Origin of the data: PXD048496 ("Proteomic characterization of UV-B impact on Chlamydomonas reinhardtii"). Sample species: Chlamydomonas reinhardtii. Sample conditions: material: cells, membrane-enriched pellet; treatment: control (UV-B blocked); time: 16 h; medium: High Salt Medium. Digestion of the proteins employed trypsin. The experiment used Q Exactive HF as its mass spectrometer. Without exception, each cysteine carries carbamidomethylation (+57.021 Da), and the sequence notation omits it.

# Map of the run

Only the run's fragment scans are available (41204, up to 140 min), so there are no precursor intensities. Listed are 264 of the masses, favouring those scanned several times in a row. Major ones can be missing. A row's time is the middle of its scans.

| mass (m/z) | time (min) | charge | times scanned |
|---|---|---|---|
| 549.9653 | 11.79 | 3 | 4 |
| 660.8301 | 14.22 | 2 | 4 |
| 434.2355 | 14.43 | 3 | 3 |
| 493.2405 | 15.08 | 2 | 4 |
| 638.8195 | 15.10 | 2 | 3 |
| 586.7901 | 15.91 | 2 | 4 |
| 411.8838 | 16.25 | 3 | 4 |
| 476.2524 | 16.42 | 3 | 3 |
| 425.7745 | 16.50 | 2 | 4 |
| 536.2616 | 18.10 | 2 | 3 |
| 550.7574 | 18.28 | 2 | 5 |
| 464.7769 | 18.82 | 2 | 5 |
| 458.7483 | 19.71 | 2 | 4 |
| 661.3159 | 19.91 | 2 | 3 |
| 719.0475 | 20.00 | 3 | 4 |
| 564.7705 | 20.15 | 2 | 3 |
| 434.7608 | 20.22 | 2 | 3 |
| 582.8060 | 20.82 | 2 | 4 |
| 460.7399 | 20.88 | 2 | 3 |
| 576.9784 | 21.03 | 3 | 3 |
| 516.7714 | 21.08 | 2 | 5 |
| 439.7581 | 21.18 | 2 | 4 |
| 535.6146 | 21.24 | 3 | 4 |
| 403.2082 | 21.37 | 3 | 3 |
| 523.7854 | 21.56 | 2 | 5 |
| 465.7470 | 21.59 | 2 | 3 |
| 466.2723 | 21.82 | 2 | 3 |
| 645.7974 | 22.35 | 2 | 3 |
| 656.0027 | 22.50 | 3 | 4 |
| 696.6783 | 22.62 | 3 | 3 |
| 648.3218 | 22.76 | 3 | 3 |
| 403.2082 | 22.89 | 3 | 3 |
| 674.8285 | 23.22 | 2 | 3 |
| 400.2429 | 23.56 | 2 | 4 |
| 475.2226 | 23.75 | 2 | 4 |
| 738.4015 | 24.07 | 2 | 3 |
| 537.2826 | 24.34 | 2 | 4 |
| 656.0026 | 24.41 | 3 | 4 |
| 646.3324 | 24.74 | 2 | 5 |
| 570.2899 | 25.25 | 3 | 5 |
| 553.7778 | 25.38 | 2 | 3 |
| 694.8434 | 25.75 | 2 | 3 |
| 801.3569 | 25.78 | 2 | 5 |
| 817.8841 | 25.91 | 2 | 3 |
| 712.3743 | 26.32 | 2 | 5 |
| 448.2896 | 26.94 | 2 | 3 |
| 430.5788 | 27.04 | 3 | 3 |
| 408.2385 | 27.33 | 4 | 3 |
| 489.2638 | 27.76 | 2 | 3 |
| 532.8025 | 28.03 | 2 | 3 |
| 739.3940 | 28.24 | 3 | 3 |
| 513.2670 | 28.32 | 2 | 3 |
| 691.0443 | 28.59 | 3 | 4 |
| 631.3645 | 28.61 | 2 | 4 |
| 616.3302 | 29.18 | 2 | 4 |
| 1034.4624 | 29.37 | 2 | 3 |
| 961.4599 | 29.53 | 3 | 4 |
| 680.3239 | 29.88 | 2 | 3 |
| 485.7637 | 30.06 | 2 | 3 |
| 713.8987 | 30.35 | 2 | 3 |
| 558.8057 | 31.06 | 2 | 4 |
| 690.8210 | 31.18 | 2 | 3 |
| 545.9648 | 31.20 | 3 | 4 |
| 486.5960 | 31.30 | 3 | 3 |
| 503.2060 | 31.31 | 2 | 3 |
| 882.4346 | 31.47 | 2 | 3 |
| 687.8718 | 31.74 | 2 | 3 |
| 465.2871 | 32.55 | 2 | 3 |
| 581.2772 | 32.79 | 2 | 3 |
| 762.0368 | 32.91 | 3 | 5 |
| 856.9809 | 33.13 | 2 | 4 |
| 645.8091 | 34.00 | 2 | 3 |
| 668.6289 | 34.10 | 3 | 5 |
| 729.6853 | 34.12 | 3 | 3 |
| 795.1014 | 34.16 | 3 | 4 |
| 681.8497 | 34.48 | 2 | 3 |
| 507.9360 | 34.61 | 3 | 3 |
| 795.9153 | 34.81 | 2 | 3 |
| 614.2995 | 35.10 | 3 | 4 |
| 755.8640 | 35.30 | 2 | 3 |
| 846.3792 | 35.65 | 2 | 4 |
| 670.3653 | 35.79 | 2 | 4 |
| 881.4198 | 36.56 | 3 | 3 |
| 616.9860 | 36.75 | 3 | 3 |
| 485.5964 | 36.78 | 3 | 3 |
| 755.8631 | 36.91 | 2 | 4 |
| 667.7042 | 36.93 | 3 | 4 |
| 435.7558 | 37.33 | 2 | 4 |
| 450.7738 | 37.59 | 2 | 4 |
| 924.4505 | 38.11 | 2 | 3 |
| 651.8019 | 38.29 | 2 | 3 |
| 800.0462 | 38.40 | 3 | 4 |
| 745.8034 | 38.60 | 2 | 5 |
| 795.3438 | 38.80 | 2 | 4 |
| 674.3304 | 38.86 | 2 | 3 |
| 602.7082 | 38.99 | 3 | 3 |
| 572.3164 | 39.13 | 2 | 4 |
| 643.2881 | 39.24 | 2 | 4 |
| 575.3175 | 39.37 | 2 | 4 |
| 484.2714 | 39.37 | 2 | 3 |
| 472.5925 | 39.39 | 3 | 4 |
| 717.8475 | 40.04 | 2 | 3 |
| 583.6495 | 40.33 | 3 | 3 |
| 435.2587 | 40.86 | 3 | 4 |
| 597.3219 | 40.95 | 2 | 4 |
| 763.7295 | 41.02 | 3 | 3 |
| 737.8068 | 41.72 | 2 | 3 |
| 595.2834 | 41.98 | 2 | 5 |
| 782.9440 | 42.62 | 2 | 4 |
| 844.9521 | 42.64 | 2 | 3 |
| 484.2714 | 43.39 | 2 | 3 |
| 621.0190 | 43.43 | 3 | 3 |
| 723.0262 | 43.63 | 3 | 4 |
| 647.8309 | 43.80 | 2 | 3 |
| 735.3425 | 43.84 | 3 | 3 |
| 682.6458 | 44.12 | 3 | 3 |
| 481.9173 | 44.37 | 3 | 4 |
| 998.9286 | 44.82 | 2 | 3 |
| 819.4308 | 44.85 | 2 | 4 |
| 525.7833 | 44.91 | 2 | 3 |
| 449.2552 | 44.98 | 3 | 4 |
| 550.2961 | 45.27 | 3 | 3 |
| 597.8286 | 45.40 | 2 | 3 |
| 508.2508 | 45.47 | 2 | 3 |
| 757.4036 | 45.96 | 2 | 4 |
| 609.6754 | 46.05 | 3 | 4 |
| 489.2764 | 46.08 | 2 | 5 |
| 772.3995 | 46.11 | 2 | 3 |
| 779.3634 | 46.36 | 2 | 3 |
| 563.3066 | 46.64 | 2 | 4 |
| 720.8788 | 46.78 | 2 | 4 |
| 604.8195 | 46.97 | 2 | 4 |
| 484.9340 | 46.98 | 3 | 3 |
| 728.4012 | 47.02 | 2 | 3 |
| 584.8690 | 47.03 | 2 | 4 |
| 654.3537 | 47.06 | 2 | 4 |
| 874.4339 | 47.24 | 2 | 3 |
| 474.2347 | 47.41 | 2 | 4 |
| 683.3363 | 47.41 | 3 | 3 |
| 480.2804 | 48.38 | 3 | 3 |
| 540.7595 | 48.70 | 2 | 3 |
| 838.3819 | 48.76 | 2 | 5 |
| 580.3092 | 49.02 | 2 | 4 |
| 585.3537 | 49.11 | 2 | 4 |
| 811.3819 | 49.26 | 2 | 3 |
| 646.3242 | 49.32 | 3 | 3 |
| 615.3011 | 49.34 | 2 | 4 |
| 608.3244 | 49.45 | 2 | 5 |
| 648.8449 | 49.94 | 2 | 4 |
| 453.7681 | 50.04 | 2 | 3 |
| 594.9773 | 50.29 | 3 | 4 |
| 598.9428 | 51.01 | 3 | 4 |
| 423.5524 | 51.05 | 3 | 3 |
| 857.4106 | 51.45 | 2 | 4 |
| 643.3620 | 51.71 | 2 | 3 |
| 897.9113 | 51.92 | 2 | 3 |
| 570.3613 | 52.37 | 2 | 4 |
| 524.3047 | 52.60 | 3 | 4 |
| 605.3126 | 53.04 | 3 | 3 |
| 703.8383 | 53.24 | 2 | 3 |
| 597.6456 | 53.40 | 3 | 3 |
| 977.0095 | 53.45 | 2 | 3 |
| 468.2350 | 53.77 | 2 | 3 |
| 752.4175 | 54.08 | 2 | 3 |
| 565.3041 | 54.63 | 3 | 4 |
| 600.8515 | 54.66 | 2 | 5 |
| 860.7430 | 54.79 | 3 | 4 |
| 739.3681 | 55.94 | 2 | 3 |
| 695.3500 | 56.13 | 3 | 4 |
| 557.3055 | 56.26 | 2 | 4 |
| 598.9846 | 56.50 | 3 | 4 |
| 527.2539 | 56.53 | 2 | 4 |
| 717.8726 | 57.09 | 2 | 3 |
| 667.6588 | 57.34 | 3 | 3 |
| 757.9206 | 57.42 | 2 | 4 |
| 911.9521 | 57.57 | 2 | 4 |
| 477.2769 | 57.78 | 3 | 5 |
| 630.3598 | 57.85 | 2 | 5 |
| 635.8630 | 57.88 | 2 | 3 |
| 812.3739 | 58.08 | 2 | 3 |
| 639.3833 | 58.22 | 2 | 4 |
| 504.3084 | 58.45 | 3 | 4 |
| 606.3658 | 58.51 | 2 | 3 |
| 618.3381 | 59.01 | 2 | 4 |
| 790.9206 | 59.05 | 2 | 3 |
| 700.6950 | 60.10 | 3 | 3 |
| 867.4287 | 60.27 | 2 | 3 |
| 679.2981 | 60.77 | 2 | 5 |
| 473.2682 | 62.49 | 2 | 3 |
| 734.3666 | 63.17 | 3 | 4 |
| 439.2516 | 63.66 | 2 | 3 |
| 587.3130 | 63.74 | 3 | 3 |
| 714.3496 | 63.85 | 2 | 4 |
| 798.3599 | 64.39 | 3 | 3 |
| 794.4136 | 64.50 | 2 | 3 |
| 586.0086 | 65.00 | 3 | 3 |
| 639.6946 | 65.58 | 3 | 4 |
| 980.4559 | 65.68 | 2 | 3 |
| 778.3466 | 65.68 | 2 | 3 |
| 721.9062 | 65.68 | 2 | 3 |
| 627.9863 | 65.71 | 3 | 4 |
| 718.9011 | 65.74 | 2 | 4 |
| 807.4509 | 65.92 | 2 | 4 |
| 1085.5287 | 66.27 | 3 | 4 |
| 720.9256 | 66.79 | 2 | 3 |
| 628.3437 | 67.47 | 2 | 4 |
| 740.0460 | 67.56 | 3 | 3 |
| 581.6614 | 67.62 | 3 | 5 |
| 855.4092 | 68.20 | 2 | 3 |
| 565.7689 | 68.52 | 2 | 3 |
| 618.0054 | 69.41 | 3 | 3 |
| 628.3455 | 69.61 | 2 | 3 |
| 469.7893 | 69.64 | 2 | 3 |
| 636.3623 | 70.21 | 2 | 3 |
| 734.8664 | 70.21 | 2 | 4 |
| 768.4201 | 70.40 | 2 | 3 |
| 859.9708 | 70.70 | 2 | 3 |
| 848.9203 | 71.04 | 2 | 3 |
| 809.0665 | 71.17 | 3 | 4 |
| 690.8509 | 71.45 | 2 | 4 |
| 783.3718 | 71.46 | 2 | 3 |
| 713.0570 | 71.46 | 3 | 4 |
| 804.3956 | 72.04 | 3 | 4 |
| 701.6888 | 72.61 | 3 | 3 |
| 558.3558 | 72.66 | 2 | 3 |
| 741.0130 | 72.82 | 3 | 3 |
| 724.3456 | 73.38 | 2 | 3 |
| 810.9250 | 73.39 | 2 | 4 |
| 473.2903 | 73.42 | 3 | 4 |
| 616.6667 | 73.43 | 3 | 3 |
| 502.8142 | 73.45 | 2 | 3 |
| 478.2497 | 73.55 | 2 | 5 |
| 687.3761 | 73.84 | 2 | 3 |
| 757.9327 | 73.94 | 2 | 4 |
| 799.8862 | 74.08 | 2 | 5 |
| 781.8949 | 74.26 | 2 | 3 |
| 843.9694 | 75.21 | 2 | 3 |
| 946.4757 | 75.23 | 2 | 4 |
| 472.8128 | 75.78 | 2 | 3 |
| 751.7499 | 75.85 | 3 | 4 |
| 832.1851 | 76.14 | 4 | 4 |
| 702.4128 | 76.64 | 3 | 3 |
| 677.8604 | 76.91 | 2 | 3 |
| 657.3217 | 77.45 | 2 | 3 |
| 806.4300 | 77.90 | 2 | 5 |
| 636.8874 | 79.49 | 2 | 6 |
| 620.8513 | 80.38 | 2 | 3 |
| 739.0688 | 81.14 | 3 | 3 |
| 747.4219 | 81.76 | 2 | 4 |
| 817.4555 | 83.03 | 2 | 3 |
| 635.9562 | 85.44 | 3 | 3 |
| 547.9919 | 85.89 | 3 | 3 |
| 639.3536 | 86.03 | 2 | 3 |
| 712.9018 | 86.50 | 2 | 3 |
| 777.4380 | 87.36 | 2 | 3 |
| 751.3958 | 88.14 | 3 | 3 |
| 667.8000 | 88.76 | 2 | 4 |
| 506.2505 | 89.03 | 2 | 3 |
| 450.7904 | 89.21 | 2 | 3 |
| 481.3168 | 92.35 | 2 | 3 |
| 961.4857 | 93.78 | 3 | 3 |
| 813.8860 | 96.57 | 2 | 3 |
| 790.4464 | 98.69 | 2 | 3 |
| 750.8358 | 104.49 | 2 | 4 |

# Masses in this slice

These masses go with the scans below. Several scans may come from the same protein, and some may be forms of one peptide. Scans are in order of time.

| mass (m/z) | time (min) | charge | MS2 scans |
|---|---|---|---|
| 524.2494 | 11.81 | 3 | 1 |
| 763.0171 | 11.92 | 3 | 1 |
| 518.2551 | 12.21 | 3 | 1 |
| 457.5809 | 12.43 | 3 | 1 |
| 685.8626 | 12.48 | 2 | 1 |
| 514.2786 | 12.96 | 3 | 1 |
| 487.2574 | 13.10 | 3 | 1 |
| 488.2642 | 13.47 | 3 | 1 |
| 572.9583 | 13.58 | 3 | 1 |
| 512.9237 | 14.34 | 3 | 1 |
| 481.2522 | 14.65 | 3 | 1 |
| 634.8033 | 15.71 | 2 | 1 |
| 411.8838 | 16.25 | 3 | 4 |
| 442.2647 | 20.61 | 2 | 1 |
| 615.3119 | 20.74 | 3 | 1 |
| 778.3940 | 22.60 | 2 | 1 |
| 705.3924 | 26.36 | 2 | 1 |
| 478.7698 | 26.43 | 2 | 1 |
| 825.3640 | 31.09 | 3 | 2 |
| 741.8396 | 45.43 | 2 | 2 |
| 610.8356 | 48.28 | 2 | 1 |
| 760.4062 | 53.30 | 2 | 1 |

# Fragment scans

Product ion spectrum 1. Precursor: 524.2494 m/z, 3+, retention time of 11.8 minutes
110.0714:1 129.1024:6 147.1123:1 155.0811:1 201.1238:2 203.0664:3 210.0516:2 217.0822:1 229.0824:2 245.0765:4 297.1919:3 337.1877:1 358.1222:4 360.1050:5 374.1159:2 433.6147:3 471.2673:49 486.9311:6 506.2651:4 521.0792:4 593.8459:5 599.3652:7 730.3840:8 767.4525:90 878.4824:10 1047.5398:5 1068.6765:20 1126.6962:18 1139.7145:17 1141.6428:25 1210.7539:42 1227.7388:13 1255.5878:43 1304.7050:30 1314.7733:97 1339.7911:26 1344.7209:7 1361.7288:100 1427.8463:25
Peptide: DSLDEDEPAKPAAGR
How sure: 90%
Peak labels:
m/z 203.0664: b2+
m/z 297.1919: int. PAK
m/z 360.1050: int. DED
m/z 471.2673: y5+
m/z 506.2651: y10++
m/z 599.3652: y6+
m/z 767.4525: y8+
m/z 878.4824: y9-H2O+
m/z 1255.5878: y12+

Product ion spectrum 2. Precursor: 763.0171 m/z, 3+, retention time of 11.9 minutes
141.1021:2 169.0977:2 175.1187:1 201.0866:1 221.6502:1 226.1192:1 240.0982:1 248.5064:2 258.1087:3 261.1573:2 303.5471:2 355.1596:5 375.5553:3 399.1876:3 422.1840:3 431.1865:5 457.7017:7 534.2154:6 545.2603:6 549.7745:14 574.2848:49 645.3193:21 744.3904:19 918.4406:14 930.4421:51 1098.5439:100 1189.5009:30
Peptide: M(ox)KEEPETAEQPAGEVAPSEGGK
How sure: 90%
Peak labels:
m/z 141.1021: int. PA-CO
m/z 169.0977: int. PA
m/z 201.0866: int. AE
m/z 226.1192: int. QP
m/z 240.0982: int. EQ-H2O
m/z 258.1087: int. EQ
m/z 261.1573: y3+
m/z 355.1596: int. EQP
m/z 399.1876: int. PETA
m/z 422.1840: b7-H2O++
m/z 431.1865: b7++
m/z 457.7017: b8-H2O++
m/z 534.2154: b4+
m/z 549.7745: y12++
m/z 574.2848: y6+
m/z 645.3193: y7+
m/z 744.3904: y8+
m/z 930.4421: y10+
m/z 1098.5439: y12+
m/z 1189.5009: b10+

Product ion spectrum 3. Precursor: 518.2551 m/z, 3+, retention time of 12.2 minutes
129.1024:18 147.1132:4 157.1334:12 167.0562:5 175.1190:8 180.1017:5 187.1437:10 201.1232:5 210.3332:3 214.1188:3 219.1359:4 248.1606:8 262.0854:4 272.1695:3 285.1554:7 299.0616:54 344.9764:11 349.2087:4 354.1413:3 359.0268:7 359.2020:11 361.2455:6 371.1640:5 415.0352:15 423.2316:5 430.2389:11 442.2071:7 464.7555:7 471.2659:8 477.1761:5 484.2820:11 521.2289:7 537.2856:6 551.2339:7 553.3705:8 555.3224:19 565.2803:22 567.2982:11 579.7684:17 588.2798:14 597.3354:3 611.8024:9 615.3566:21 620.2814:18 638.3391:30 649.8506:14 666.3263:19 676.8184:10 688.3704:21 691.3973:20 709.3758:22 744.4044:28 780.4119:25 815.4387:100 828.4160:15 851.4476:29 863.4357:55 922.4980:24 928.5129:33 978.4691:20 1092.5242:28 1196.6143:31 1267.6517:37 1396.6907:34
Peptide: VTIM(ox)NDGDSDKLTK
How sure: 99%
Peak labels:
m/z 129.1024: y1-H2O+
m/z 147.1132: y1+
m/z 201.1232: b2+
m/z 248.1606: y2+
m/z 361.2455: y3+
m/z 588.2798: y11-CH4SO++
m/z 620.2814: y11++
m/z 676.8184: y12++
m/z 691.3973: y6+
m/z 863.4357: y8+
m/z 978.4691: y9+
m/z 1092.5242: y10+
Likely also present: ALLKM(ox)DPTTSETTK, 3+, precursor 517.94. Ions: y3+ 349.2087, y5+ 565.2803, y6+ 666.3263, b6+ 688.3704

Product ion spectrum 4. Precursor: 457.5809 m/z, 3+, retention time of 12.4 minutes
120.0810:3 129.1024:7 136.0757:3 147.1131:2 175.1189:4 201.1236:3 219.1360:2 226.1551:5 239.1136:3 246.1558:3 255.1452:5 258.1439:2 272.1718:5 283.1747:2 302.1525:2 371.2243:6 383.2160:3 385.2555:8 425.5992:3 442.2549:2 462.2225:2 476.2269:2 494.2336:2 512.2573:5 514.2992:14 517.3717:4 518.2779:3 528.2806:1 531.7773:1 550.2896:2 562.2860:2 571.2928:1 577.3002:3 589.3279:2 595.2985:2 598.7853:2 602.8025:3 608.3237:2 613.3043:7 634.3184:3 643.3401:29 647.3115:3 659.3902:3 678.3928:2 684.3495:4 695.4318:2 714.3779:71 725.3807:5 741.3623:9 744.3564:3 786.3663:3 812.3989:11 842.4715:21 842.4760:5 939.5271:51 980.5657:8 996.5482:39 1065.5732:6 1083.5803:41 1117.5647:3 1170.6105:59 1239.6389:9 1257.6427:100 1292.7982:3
Peptide: LSSSGPKAEELPR
How sure: 99%
Peak labels:
m/z 175.1189: y1+
m/z 201.1236: b2+
m/z 226.1551: int. PK
m/z 255.1452: y2-NH3+
m/z 272.1718: y2+
m/z 283.1747: int. GPK
m/z 385.2555: y3+
m/z 514.2992: y4+
m/z 550.2896: b11++
m/z 577.3002: y11-NH3++
m/z 643.3401: y5+
m/z 714.3779: y6+
m/z 842.4715: y7+
m/z 939.5271: y8+
m/z 996.5482: y9+
m/z 1065.5732: y10-H2O+
m/z 1083.5803: y10+
m/z 1170.6105: y11+
m/z 1239.6389: y12-H2O+
m/z 1257.6427: y12+

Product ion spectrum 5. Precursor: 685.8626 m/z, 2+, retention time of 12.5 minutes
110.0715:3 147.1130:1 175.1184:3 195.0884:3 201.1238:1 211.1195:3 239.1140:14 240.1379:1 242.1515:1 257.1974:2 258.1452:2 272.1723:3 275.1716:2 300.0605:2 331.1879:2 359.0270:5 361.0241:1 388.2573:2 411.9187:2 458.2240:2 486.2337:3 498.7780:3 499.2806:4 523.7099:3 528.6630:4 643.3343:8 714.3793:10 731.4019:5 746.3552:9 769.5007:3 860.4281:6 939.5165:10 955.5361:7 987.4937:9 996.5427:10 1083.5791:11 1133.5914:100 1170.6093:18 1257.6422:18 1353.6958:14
Same neutral mass as scan 4, in a different charge state and at about the same time. Shared peaks include scan 4's y2+, y5+, y6+, y8+, y9+, y10+, y11+ and y12+.
Peptide: LSSSGPKAEELPR
How sure: 90%
Peak labels:
m/z 175.1184: y1+
m/z 201.1238: b2+
m/z 272.1723: y2+
m/z 458.2240: int. KAEE
m/z 498.7780: y9++
m/z 643.3343: y5+
m/z 714.3793: y6+
m/z 939.5165: y8+
m/z 996.5427: y9+
m/z 1083.5791: y10+
m/z 1170.6093: y11+
m/z 1257.6422: y12+

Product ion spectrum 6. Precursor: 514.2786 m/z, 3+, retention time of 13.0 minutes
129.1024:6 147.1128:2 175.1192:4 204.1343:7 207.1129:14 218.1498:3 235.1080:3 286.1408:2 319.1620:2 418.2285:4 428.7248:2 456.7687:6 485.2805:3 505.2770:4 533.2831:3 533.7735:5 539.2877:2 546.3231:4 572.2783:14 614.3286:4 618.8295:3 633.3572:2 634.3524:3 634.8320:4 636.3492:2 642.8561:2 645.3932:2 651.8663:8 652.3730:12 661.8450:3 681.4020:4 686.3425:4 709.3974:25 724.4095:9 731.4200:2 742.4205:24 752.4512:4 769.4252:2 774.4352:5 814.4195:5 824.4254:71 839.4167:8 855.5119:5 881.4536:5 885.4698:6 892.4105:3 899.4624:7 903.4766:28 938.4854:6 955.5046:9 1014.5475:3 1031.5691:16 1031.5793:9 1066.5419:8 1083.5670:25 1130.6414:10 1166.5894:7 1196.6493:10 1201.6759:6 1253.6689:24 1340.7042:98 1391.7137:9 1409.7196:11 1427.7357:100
Peptide: LSSGIQVQRPGAGDR
How sure: 99%
Peak labels:
m/z 175.1192: y1+
m/z 428.7248: y8++
m/z 485.2805: b9++
m/z 533.2831: y10-H2O++
m/z 533.7735: y10-NH3++
m/z 572.2783: y6+
m/z 618.8295: y12-NH3++
m/z 661.8450: y13-H2O++
m/z 839.4167: y8-NH3+
m/z 938.4854: y9-NH3+
m/z 955.5046: y9+
m/z 1066.5419: y10-NH3+
m/z 1083.5670: y10+
m/z 1196.6493: y11+
m/z 1253.6689: y12+
m/z 1340.7042: y13+
m/z 1409.7196: y14-H2O+
m/z 1427.7357: y14+

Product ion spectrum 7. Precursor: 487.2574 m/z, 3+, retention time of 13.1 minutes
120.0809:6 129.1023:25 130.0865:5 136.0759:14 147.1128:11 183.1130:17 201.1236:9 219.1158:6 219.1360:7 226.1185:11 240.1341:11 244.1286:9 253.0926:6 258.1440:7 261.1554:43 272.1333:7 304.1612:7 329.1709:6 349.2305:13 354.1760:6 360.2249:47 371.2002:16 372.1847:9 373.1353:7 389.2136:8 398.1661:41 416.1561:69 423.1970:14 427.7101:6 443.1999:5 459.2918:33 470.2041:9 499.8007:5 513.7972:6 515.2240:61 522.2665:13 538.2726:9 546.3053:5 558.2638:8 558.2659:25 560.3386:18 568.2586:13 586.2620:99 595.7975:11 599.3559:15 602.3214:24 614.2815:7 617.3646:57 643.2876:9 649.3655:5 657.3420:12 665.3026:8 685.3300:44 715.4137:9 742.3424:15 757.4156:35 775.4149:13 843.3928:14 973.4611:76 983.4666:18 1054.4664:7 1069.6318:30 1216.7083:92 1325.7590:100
Peptide: YDHVAVGTGTVVNK
How sure: 99%
Peak labels:
m/z 129.1023: y1-H2O+
m/z 130.0865: y1-NH3+
m/z 136.0759: Y immonium
m/z 147.1128: y1+
m/z 183.1130: int. TV-H2O
m/z 201.1236: int. TV
m/z 240.1341: int. VGT-H2O
m/z 244.1286: y2-NH3+
m/z 253.0926: int. DH
m/z 258.1440: int. VGT
m/z 261.1554: y2+
m/z 360.2249: y3+
m/z 416.1561: b3+
m/z 423.1970: int. DHVA
m/z 459.2918: y4+
m/z 513.7972: y11-H2O++
m/z 515.2240: b4+
m/z 558.2659: a5+
m/z 560.3386: y5+
m/z 586.2620: b5+
m/z 599.3559: y6-H2O+
m/z 617.3646: y6+
m/z 685.3300: b6+
m/z 757.4156: y8-H2O+
m/z 843.3928: b8+

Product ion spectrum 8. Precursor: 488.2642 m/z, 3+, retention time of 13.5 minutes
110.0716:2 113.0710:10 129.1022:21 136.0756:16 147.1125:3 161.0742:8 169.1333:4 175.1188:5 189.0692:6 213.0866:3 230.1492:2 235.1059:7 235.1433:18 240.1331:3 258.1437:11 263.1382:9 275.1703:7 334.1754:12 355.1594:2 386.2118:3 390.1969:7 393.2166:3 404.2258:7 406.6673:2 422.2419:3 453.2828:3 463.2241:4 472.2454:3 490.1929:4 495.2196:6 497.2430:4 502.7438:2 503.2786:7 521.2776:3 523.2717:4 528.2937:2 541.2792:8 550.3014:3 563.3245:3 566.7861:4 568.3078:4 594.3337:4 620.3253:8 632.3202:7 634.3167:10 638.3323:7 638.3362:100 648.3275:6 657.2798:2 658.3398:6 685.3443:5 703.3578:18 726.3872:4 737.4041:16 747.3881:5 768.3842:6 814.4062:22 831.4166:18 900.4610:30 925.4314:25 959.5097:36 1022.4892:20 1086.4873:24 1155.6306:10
Peptide: TKYAVYVPHTAGR
How sure: 99%
Peak labels:
m/z 110.0716: H immonium
m/z 136.0756: Y immonium
m/z 175.1188: y1+
m/z 230.1492: b2+
m/z 334.1754: int. YAV
m/z 386.2118: y4-H2O+
m/z 393.2166: b3+
m/z 404.2258: y4+
m/z 521.2776: b9-H2O++
m/z 523.2717: y5-H2O+
m/z 541.2792: y5+
m/z 563.3245: b5+
m/z 620.3253: y6-H2O+
m/z 638.3362: y6+
m/z 726.3872: b6+
m/z 737.4041: y7+
m/z 900.4610: y8+

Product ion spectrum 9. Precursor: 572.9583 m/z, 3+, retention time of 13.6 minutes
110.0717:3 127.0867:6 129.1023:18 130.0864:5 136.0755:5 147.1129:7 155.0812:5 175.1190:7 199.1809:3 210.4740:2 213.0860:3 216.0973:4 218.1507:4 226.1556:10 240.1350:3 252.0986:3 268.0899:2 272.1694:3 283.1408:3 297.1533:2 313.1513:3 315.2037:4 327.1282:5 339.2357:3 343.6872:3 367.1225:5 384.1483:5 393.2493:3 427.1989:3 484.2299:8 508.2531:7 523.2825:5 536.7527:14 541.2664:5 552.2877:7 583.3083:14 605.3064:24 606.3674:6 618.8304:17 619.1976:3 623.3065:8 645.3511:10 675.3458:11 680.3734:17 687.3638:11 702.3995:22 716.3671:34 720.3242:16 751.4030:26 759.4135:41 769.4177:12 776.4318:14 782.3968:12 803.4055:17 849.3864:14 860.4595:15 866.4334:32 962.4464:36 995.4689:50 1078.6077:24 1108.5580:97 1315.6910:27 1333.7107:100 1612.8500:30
Peptide: GPNDPKLEDAYRVDK
How sure: 99%
Peak labels:
m/z 127.0867: a2+
m/z 129.1023: y1-H2O+
m/z 130.0864: y1-NH3+
m/z 136.0755: Y immonium
m/z 147.1129: y1+
m/z 155.0812: b2+
m/z 213.0860: int. DP
m/z 226.1556: int. PK
m/z 252.0986: b3-NH3+
m/z 327.1282: int. PND
m/z 339.2357: int. PKL
m/z 367.1225: b4-NH3+
m/z 384.1483: b4+
m/z 583.3083: int. PKLED
m/z 618.8304: y10++
m/z 680.3734: y5+
m/z 716.3671: y12-NH3++
m/z 751.4030: y6+
m/z 866.4334: y7+
m/z 995.4689: y8+
m/z 1108.5580: y9+
m/z 1315.6910: y11-H2O+
m/z 1333.7107: y11+

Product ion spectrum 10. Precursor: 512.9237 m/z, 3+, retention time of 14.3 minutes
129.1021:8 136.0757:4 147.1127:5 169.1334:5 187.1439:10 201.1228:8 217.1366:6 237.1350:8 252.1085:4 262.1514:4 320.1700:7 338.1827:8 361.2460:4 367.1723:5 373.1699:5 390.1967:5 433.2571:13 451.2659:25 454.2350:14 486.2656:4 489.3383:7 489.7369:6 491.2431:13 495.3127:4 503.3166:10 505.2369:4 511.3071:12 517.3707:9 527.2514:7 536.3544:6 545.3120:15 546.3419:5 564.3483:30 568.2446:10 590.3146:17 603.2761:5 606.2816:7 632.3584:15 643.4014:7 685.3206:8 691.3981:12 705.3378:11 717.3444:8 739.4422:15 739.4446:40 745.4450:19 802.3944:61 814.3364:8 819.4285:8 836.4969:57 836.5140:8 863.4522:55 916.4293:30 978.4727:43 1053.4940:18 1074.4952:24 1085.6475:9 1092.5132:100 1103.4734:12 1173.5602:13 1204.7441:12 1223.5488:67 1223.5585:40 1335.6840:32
Against scan 3, the neutral mass is about 15.99 Da lighter. The peaks in common include scan 3's b2+, y1+, y3+, y6+, y8+, y9+ and y10+.
Peptide: VTIMNDGDSDKLTK
How sure: 99%
Peak labels:
m/z 129.1021: y1-H2O+
m/z 147.1127: y1+
m/z 201.1228: b2+
m/z 361.2460: y3+
m/z 489.3383: y4+
m/z 489.7369: y9++
m/z 603.2761: y11-H2O++
m/z 691.3981: y6+
m/z 863.4522: y8+
m/z 978.4727: y9+
m/z 1074.4952: y10-H2O+
m/z 1092.5132: y10+
m/z 1223.5585: y11+

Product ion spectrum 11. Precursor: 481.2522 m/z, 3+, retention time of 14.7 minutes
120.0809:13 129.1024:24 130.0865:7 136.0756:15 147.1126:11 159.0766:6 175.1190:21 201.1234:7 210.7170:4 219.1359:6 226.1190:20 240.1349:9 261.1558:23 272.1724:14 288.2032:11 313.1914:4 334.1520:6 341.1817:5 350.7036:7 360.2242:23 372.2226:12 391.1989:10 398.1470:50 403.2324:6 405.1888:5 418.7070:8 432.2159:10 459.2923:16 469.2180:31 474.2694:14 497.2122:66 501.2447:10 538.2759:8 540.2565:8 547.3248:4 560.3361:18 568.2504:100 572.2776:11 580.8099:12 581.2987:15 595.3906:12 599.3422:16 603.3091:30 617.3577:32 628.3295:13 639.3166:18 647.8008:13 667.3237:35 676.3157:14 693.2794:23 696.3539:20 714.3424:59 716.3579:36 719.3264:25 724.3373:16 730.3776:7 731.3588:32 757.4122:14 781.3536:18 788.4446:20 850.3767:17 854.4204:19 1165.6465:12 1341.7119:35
Compared with scan 7, the neutral mass is about 18.02 Da lighter. The peaks in common include that scan's y1+, y2+, y3+, y4+, y5+ and y6+. Shifted by that mass: that scan's b3+ to 398.1470, b4+ to 497.2122, b5+ to 568.2504, b6+ to 667.3237.
Peptide: YD(-h2o)HVAVGTGTVVNK
How sure: 85%
Peak labels:
m/z 129.1024: y1-H2O+
m/z 130.0865: y1-NH3+
m/z 136.0756: Y immonium
m/z 147.1126: y1+
m/z 261.1558: y2+
m/z 334.1520: int. D(-h2o)HV
m/z 350.7036: y7-H2O++
m/z 360.2242: y3+
m/z 398.1470: b3+
m/z 405.1888: int. D(-h2o)HVA
m/z 459.2923: y4+
m/z 469.2180: a4+
m/z 497.2122: b4+
m/z 540.2565: a5+
m/z 560.3361: y5+
m/z 568.2504: b5+
m/z 599.3422: y6-H2O+
m/z 617.3577: y6+
m/z 639.3166: b13-H2O++
m/z 667.3237: b6+
m/z 724.3373: b7+
m/z 757.4122: y8-H2O+

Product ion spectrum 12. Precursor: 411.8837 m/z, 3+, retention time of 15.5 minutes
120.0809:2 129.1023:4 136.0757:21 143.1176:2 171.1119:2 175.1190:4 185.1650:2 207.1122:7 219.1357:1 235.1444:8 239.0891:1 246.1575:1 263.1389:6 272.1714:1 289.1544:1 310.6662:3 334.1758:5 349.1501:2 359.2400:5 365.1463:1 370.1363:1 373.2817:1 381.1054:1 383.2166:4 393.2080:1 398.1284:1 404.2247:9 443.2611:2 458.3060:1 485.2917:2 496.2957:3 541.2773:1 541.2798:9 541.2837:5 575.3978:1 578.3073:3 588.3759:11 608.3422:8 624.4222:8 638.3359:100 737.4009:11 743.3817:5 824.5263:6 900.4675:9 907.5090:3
Against scan 8, this peptide measures about 229.14 Da lighter. The peaks in common include scan 8's y1+, y4+, y5+, y6+, y7+ and y8+. Moved by the same mass: that scan's b5+ to 334.1758 (b3+ here).
Peptide: YAVYVPHTAGR
How sure: 98%
Peak labels:
m/z 136.0757: Y immonium
m/z 143.1176: int. AV-CO
m/z 171.1119: int. AV
m/z 175.1190: y1+
m/z 207.1122: a2+
m/z 235.1444: int. VY-CO
m/z 263.1389: int. VY
m/z 310.6662: y6-H2O++
m/z 334.1758: b3+
m/z 404.2247: y4+
m/z 541.2837: y5+
m/z 638.3359: y6+
m/z 737.4009: y7+
m/z 900.4675: y8+

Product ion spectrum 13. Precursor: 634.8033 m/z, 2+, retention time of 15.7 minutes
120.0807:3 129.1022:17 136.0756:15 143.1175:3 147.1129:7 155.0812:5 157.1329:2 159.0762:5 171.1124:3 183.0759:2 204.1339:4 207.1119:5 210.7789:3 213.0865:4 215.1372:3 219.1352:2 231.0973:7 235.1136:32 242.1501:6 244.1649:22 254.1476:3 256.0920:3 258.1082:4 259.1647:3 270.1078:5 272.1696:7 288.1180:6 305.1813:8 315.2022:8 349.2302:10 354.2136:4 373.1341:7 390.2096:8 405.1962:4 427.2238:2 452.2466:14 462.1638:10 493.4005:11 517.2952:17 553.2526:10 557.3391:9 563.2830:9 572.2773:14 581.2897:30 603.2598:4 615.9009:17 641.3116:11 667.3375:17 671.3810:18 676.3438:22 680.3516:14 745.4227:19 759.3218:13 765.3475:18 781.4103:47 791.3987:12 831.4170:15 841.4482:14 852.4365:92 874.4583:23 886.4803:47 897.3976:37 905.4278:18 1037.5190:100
Peptide: GETEATVEFTGK
How sure: 99%
Peak labels:
m/z 120.0807: F immonium
m/z 129.1022: y1-H2O+
m/z 147.1129: y1+
m/z 159.0762: a2+
m/z 204.1339: y2+
m/z 270.1078: b3-H2O+
m/z 288.1180: b3+
m/z 305.1813: y3+
m/z 452.2466: y4+
m/z 563.2830: y5-H2O+
m/z 581.2897: y5+
m/z 680.3516: y6+
m/z 781.4103: y7+
m/z 852.4365: y8+

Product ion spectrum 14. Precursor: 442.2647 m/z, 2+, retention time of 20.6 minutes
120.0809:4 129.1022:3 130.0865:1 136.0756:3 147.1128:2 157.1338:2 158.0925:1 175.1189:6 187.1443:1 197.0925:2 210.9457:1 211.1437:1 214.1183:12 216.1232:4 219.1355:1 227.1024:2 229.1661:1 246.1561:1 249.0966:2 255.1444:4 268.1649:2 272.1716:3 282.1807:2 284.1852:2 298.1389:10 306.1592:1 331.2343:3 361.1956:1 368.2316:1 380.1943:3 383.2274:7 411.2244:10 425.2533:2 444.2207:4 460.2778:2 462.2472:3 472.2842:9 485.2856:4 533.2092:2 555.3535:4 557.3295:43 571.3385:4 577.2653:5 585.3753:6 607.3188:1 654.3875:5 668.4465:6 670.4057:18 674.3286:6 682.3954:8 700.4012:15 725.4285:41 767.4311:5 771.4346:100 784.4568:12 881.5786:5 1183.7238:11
Peptide: VNIPEAIK
How sure: 99%
Peak labels:
m/z 129.1022: y1-H2O+
m/z 130.0865: y1-NH3+
m/z 147.1128: y1+
m/z 197.0925: b2-NH3+
m/z 214.1183: b2+
m/z 298.1389: int. PEA
m/z 331.2343: y3+
m/z 411.2244: int. IPEA
m/z 460.2778: y4+
m/z 557.3295: y5+
m/z 767.4311: y7-NH3+
m/z 784.4568: y7+

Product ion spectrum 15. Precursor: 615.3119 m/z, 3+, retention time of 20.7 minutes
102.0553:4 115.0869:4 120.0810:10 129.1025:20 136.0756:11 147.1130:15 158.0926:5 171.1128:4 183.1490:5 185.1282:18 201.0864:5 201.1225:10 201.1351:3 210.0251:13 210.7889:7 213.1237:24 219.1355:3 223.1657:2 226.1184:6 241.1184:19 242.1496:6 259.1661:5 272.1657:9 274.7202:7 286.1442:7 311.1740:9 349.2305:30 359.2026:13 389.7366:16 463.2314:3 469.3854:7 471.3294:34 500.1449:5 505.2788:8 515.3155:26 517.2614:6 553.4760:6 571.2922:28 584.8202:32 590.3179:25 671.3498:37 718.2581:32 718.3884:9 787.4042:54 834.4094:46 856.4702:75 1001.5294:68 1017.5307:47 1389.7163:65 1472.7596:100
Peptide: no confident match

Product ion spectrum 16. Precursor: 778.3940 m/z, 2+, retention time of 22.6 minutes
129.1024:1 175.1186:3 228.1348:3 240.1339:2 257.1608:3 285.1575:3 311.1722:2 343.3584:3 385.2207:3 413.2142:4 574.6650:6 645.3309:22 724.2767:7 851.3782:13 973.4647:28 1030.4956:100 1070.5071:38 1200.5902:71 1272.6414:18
Peptide: AGGVAGLGGAAEAGAEAAR
How sure: 90%
Peak labels:
m/z 175.1186: y1+
m/z 228.1348: int. GVA
m/z 257.1608: a4+
m/z 285.1575: b4+
m/z 385.2207: a6+
m/z 413.2142: b6+
m/z 645.3309: y7+
m/z 973.4647: y11+
m/z 1030.4956: y12+
m/z 1200.5902: y14+

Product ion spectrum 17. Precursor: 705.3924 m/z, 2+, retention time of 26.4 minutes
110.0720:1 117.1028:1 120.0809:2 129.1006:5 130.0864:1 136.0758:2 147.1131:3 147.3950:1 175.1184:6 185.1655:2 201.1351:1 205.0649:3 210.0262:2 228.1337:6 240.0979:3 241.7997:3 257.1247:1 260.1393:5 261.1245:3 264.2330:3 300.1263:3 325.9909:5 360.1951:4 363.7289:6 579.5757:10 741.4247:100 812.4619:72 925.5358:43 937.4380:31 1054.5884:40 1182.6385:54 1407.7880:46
Peptide: VQQEIAPAIEGVR
How sure: 99%
Peak labels:
m/z 175.1184: y1+
m/z 228.1337: b2+
m/z 257.1247: int. QQ
m/z 741.4247: y7+
m/z 812.4619: y8+
m/z 925.5358: y9+
m/z 1054.5884: y10+
m/z 1182.6385: y11+

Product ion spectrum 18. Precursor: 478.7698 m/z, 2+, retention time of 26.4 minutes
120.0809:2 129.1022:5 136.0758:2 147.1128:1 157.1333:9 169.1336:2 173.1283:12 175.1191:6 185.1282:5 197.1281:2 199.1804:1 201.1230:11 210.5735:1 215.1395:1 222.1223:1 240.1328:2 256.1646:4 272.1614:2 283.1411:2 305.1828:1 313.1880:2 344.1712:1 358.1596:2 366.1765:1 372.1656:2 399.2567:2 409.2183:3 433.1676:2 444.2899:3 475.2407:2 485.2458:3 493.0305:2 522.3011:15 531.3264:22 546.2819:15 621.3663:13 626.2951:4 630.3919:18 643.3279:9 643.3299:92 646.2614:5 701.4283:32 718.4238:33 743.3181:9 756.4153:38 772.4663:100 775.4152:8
Peptide: TVLPANWR
How sure: 99%
Peak labels:
m/z 173.1283: a2+
m/z 175.1191: y1+
m/z 201.1230: b2+
m/z 283.1411: int. PAN
m/z 344.1712: y2-NH3+
m/z 372.1656: int. ANW
m/z 475.2407: y3+
m/z 546.2819: y4+
m/z 643.3299: y5+
m/z 756.4153: y6+

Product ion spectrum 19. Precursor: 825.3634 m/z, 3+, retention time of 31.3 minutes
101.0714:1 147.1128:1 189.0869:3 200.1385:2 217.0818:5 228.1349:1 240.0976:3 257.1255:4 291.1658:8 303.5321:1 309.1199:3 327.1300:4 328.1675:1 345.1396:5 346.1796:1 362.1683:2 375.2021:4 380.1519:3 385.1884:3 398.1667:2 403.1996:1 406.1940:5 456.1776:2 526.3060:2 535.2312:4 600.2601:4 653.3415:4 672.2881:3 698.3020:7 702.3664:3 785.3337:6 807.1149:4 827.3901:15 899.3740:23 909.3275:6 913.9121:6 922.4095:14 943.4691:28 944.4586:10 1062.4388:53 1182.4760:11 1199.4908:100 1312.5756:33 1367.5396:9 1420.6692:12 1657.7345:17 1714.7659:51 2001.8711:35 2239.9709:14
Peptide: SEQQSAEGPFTIHYNSYEDGSK
How sure: 99%
Peak labels:
m/z 101.0714: Q immonium
m/z 147.1128: y1+
m/z 189.0869: a2+
m/z 217.0818: b2+
m/z 257.1255: int. QQ
m/z 291.1658: y3+
m/z 327.1300: b3-H2O+
m/z 345.1396: b3+
m/z 403.1996: int. GPFT
m/z 406.1940: y4+
m/z 456.1776: b4-NH3+
m/z 535.2312: y5+
m/z 600.2601: y10++
m/z 698.3020: y6+
m/z 785.3337: y7+
m/z 899.3740: y8+
m/z 913.9121: y16-NH3++
m/z 922.4095: y16++
m/z 1062.4388: y9+
m/z 1182.4760: y10-NH3+
m/z 1199.4908: y10+
m/z 1312.5756: y11+
m/z 1657.7345: y14+
m/z 1714.7659: y15+
m/z 2001.8711: y18+
m/z 2239.9709: y20-H2O+

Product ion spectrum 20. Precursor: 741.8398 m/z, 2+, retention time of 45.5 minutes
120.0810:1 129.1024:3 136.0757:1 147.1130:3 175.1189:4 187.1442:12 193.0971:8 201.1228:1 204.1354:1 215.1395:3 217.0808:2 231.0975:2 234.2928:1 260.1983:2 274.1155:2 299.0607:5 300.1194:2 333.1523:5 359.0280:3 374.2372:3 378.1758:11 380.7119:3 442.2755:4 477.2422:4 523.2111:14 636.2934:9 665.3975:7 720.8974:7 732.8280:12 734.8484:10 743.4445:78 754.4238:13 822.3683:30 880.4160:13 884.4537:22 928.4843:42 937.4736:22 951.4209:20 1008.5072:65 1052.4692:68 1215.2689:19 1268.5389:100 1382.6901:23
Peptide: TLSETEWIGMCR
How sure: 99%
Peak labels:
m/z 175.1189: y1+
m/z 187.1442: a2+
m/z 201.1228: int. LS
m/z 215.1395: b2+
m/z 217.0808: int. SE
m/z 231.0975: int. ET
m/z 523.2111: y4+
m/z 636.2934: y5+
m/z 732.8280: parent-H2O++
m/z 822.3683: y6+
m/z 951.4209: y7+
m/z 1052.4692: y8+
m/z 1268.5389: y10+

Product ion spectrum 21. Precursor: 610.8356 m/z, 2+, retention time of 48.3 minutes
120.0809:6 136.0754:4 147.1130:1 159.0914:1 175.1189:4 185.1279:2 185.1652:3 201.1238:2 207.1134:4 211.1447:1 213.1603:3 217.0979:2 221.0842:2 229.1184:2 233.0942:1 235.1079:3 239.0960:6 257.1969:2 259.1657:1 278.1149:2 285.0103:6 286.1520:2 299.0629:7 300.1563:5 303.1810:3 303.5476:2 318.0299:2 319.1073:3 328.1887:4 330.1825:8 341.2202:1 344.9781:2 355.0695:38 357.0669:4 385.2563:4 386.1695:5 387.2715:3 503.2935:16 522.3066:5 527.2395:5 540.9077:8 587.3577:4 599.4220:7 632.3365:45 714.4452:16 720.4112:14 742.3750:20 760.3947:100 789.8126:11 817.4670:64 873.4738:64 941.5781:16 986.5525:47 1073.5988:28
Peptide: FSLLQESLQR
How sure: 99%
Peak labels:
m/z 120.0809: F immonium
m/z 175.1189: y1+
m/z 201.1238: int. SL
m/z 207.1134: a2+
m/z 217.0979: b2-H2O+
m/z 235.1079: b2+
m/z 286.1520: y2-NH3+
m/z 303.1810: y2+
m/z 330.1825: b3-H2O+
m/z 503.2935: y4+
m/z 632.3365: y5+
m/z 760.3947: y6+
m/z 873.4738: y7+
m/z 1073.5988: y9+

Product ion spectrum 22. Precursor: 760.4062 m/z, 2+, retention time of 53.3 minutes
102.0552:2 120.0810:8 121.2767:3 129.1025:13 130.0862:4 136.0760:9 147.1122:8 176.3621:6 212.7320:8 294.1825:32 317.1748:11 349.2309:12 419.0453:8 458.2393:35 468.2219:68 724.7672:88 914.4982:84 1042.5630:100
Peptide: no peptide assigned

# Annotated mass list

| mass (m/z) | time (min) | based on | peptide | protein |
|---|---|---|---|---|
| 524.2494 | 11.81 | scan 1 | DSLDEDEPAKPAAGR | NAD-dependent epimerase/dehydratase domain-containing protein (A8IIK4) |
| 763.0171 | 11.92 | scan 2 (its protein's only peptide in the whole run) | M(ox)KEEPETAEQPAGEVAPSEGGK | KRR-R motif-containing protein 1 (A0A2K3D2R4) (rests on one peptide) |
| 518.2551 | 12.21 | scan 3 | VTIM(ox)NDGDSDKLTK | NAD-dependent epimerase/dehydratase domain-containing protein (A8IIK4) |
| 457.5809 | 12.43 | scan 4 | LSSSGPKAEELPR | NAD-dependent epimerase/dehydratase domain-containing protein (A8IIK4) |
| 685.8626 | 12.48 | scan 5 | LSSSGPKAEELPR | NAD-dependent epimerase/dehydratase domain-containing protein (A8IIK4) |
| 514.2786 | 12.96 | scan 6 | LSSGIQVQRPGAGDR | RRM domain-containing protein (A0A2K3DBZ4) |
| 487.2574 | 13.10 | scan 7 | YDHVAVGTGTVVNK | Geranylgeranyl diphosphate reductase, chloroplastic (A8HNE8) |
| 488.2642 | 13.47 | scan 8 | TKYAVYVPHTAGR | Small ribosomal subunit protein uS7 domain-containing protein (A0A2K3DQA6) |
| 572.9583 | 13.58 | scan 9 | GPNDPKLEDAYRVDK | CrCDPK1 |
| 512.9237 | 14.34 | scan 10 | VTIMNDGDSDKLTK | NAD-dependent epimerase/dehydratase domain-containing protein (A8IIK4) |
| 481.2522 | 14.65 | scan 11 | YD(-h2o)HVAVGTGTVVNK | Geranylgeranyl diphosphate reductase, chloroplastic (A8HNE8) |
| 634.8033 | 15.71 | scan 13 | GETEATVEFTGK | Plasma membrane ATPase (A8IFK0) |
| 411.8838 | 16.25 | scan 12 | YAVYVPHTAGR | Small ribosomal subunit protein uS7 domain-containing protein (A0A2K3DQA6) |
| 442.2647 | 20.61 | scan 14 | VNIPEAIK | ALB3.2 |
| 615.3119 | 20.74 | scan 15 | unlabelled | - |
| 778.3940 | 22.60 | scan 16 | AGGVAGLGGAAEAGAEAAR | Uncharacterized protein (A0A2K3D060) |
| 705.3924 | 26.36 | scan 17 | VQQEIAPAIEGVR | Plasma membrane ATPase (A8IFK0) |
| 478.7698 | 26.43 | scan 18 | TVLPANWR | NAD-dependent epimerase/dehydratase domain-containing protein (A8IIK4) |
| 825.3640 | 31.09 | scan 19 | SEQQSAEGPFTIHYNSYEDGSK | Geranylgeranyl diphosphate reductase, chloroplastic (A8HNE8) |
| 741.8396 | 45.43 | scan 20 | TLSETEWIGMCR | Geranylgeranyl diphosphate reductase, chloroplastic (A8HNE8) |
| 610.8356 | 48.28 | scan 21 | FSLLQESLQR | SF-assemblin (Q39618) |
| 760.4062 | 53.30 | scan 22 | unlabelled | - |

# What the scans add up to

- Scans 1, 3, 4, 5, 10 and 18: 4 peptides of NAD-dependent epimerase/dehydratase domain-containing protein (CHLRE_10g440050v5, A8IIK4). These scans cover residues 61-74, 371-383 and 399-421 of its 439 residues.
- Scans 7, 11, 19 and 20: 3 peptides of Geranylgeranyl diphosphate reductase, chloroplastic (CHLRE_01g050950v5, A8HNE8). These scans cover residues 159-170, 197-218 and 293-306 of its 504 residues.
- Scans 8 and 12: 2 peptides of Small ribosomal subunit protein uS7 domain-containing protein (CHLRE_06g290950v5, A0A2K3DQA6). These scans cover residues 32-44 of its 193 residues.
- Scans 13 and 17: 2 peptides of Plasma membrane ATPase (CHLRE_03g164600v5, A8IFK0). These scans cover residues 196-207 and 1037-1049 of its 1081 residues.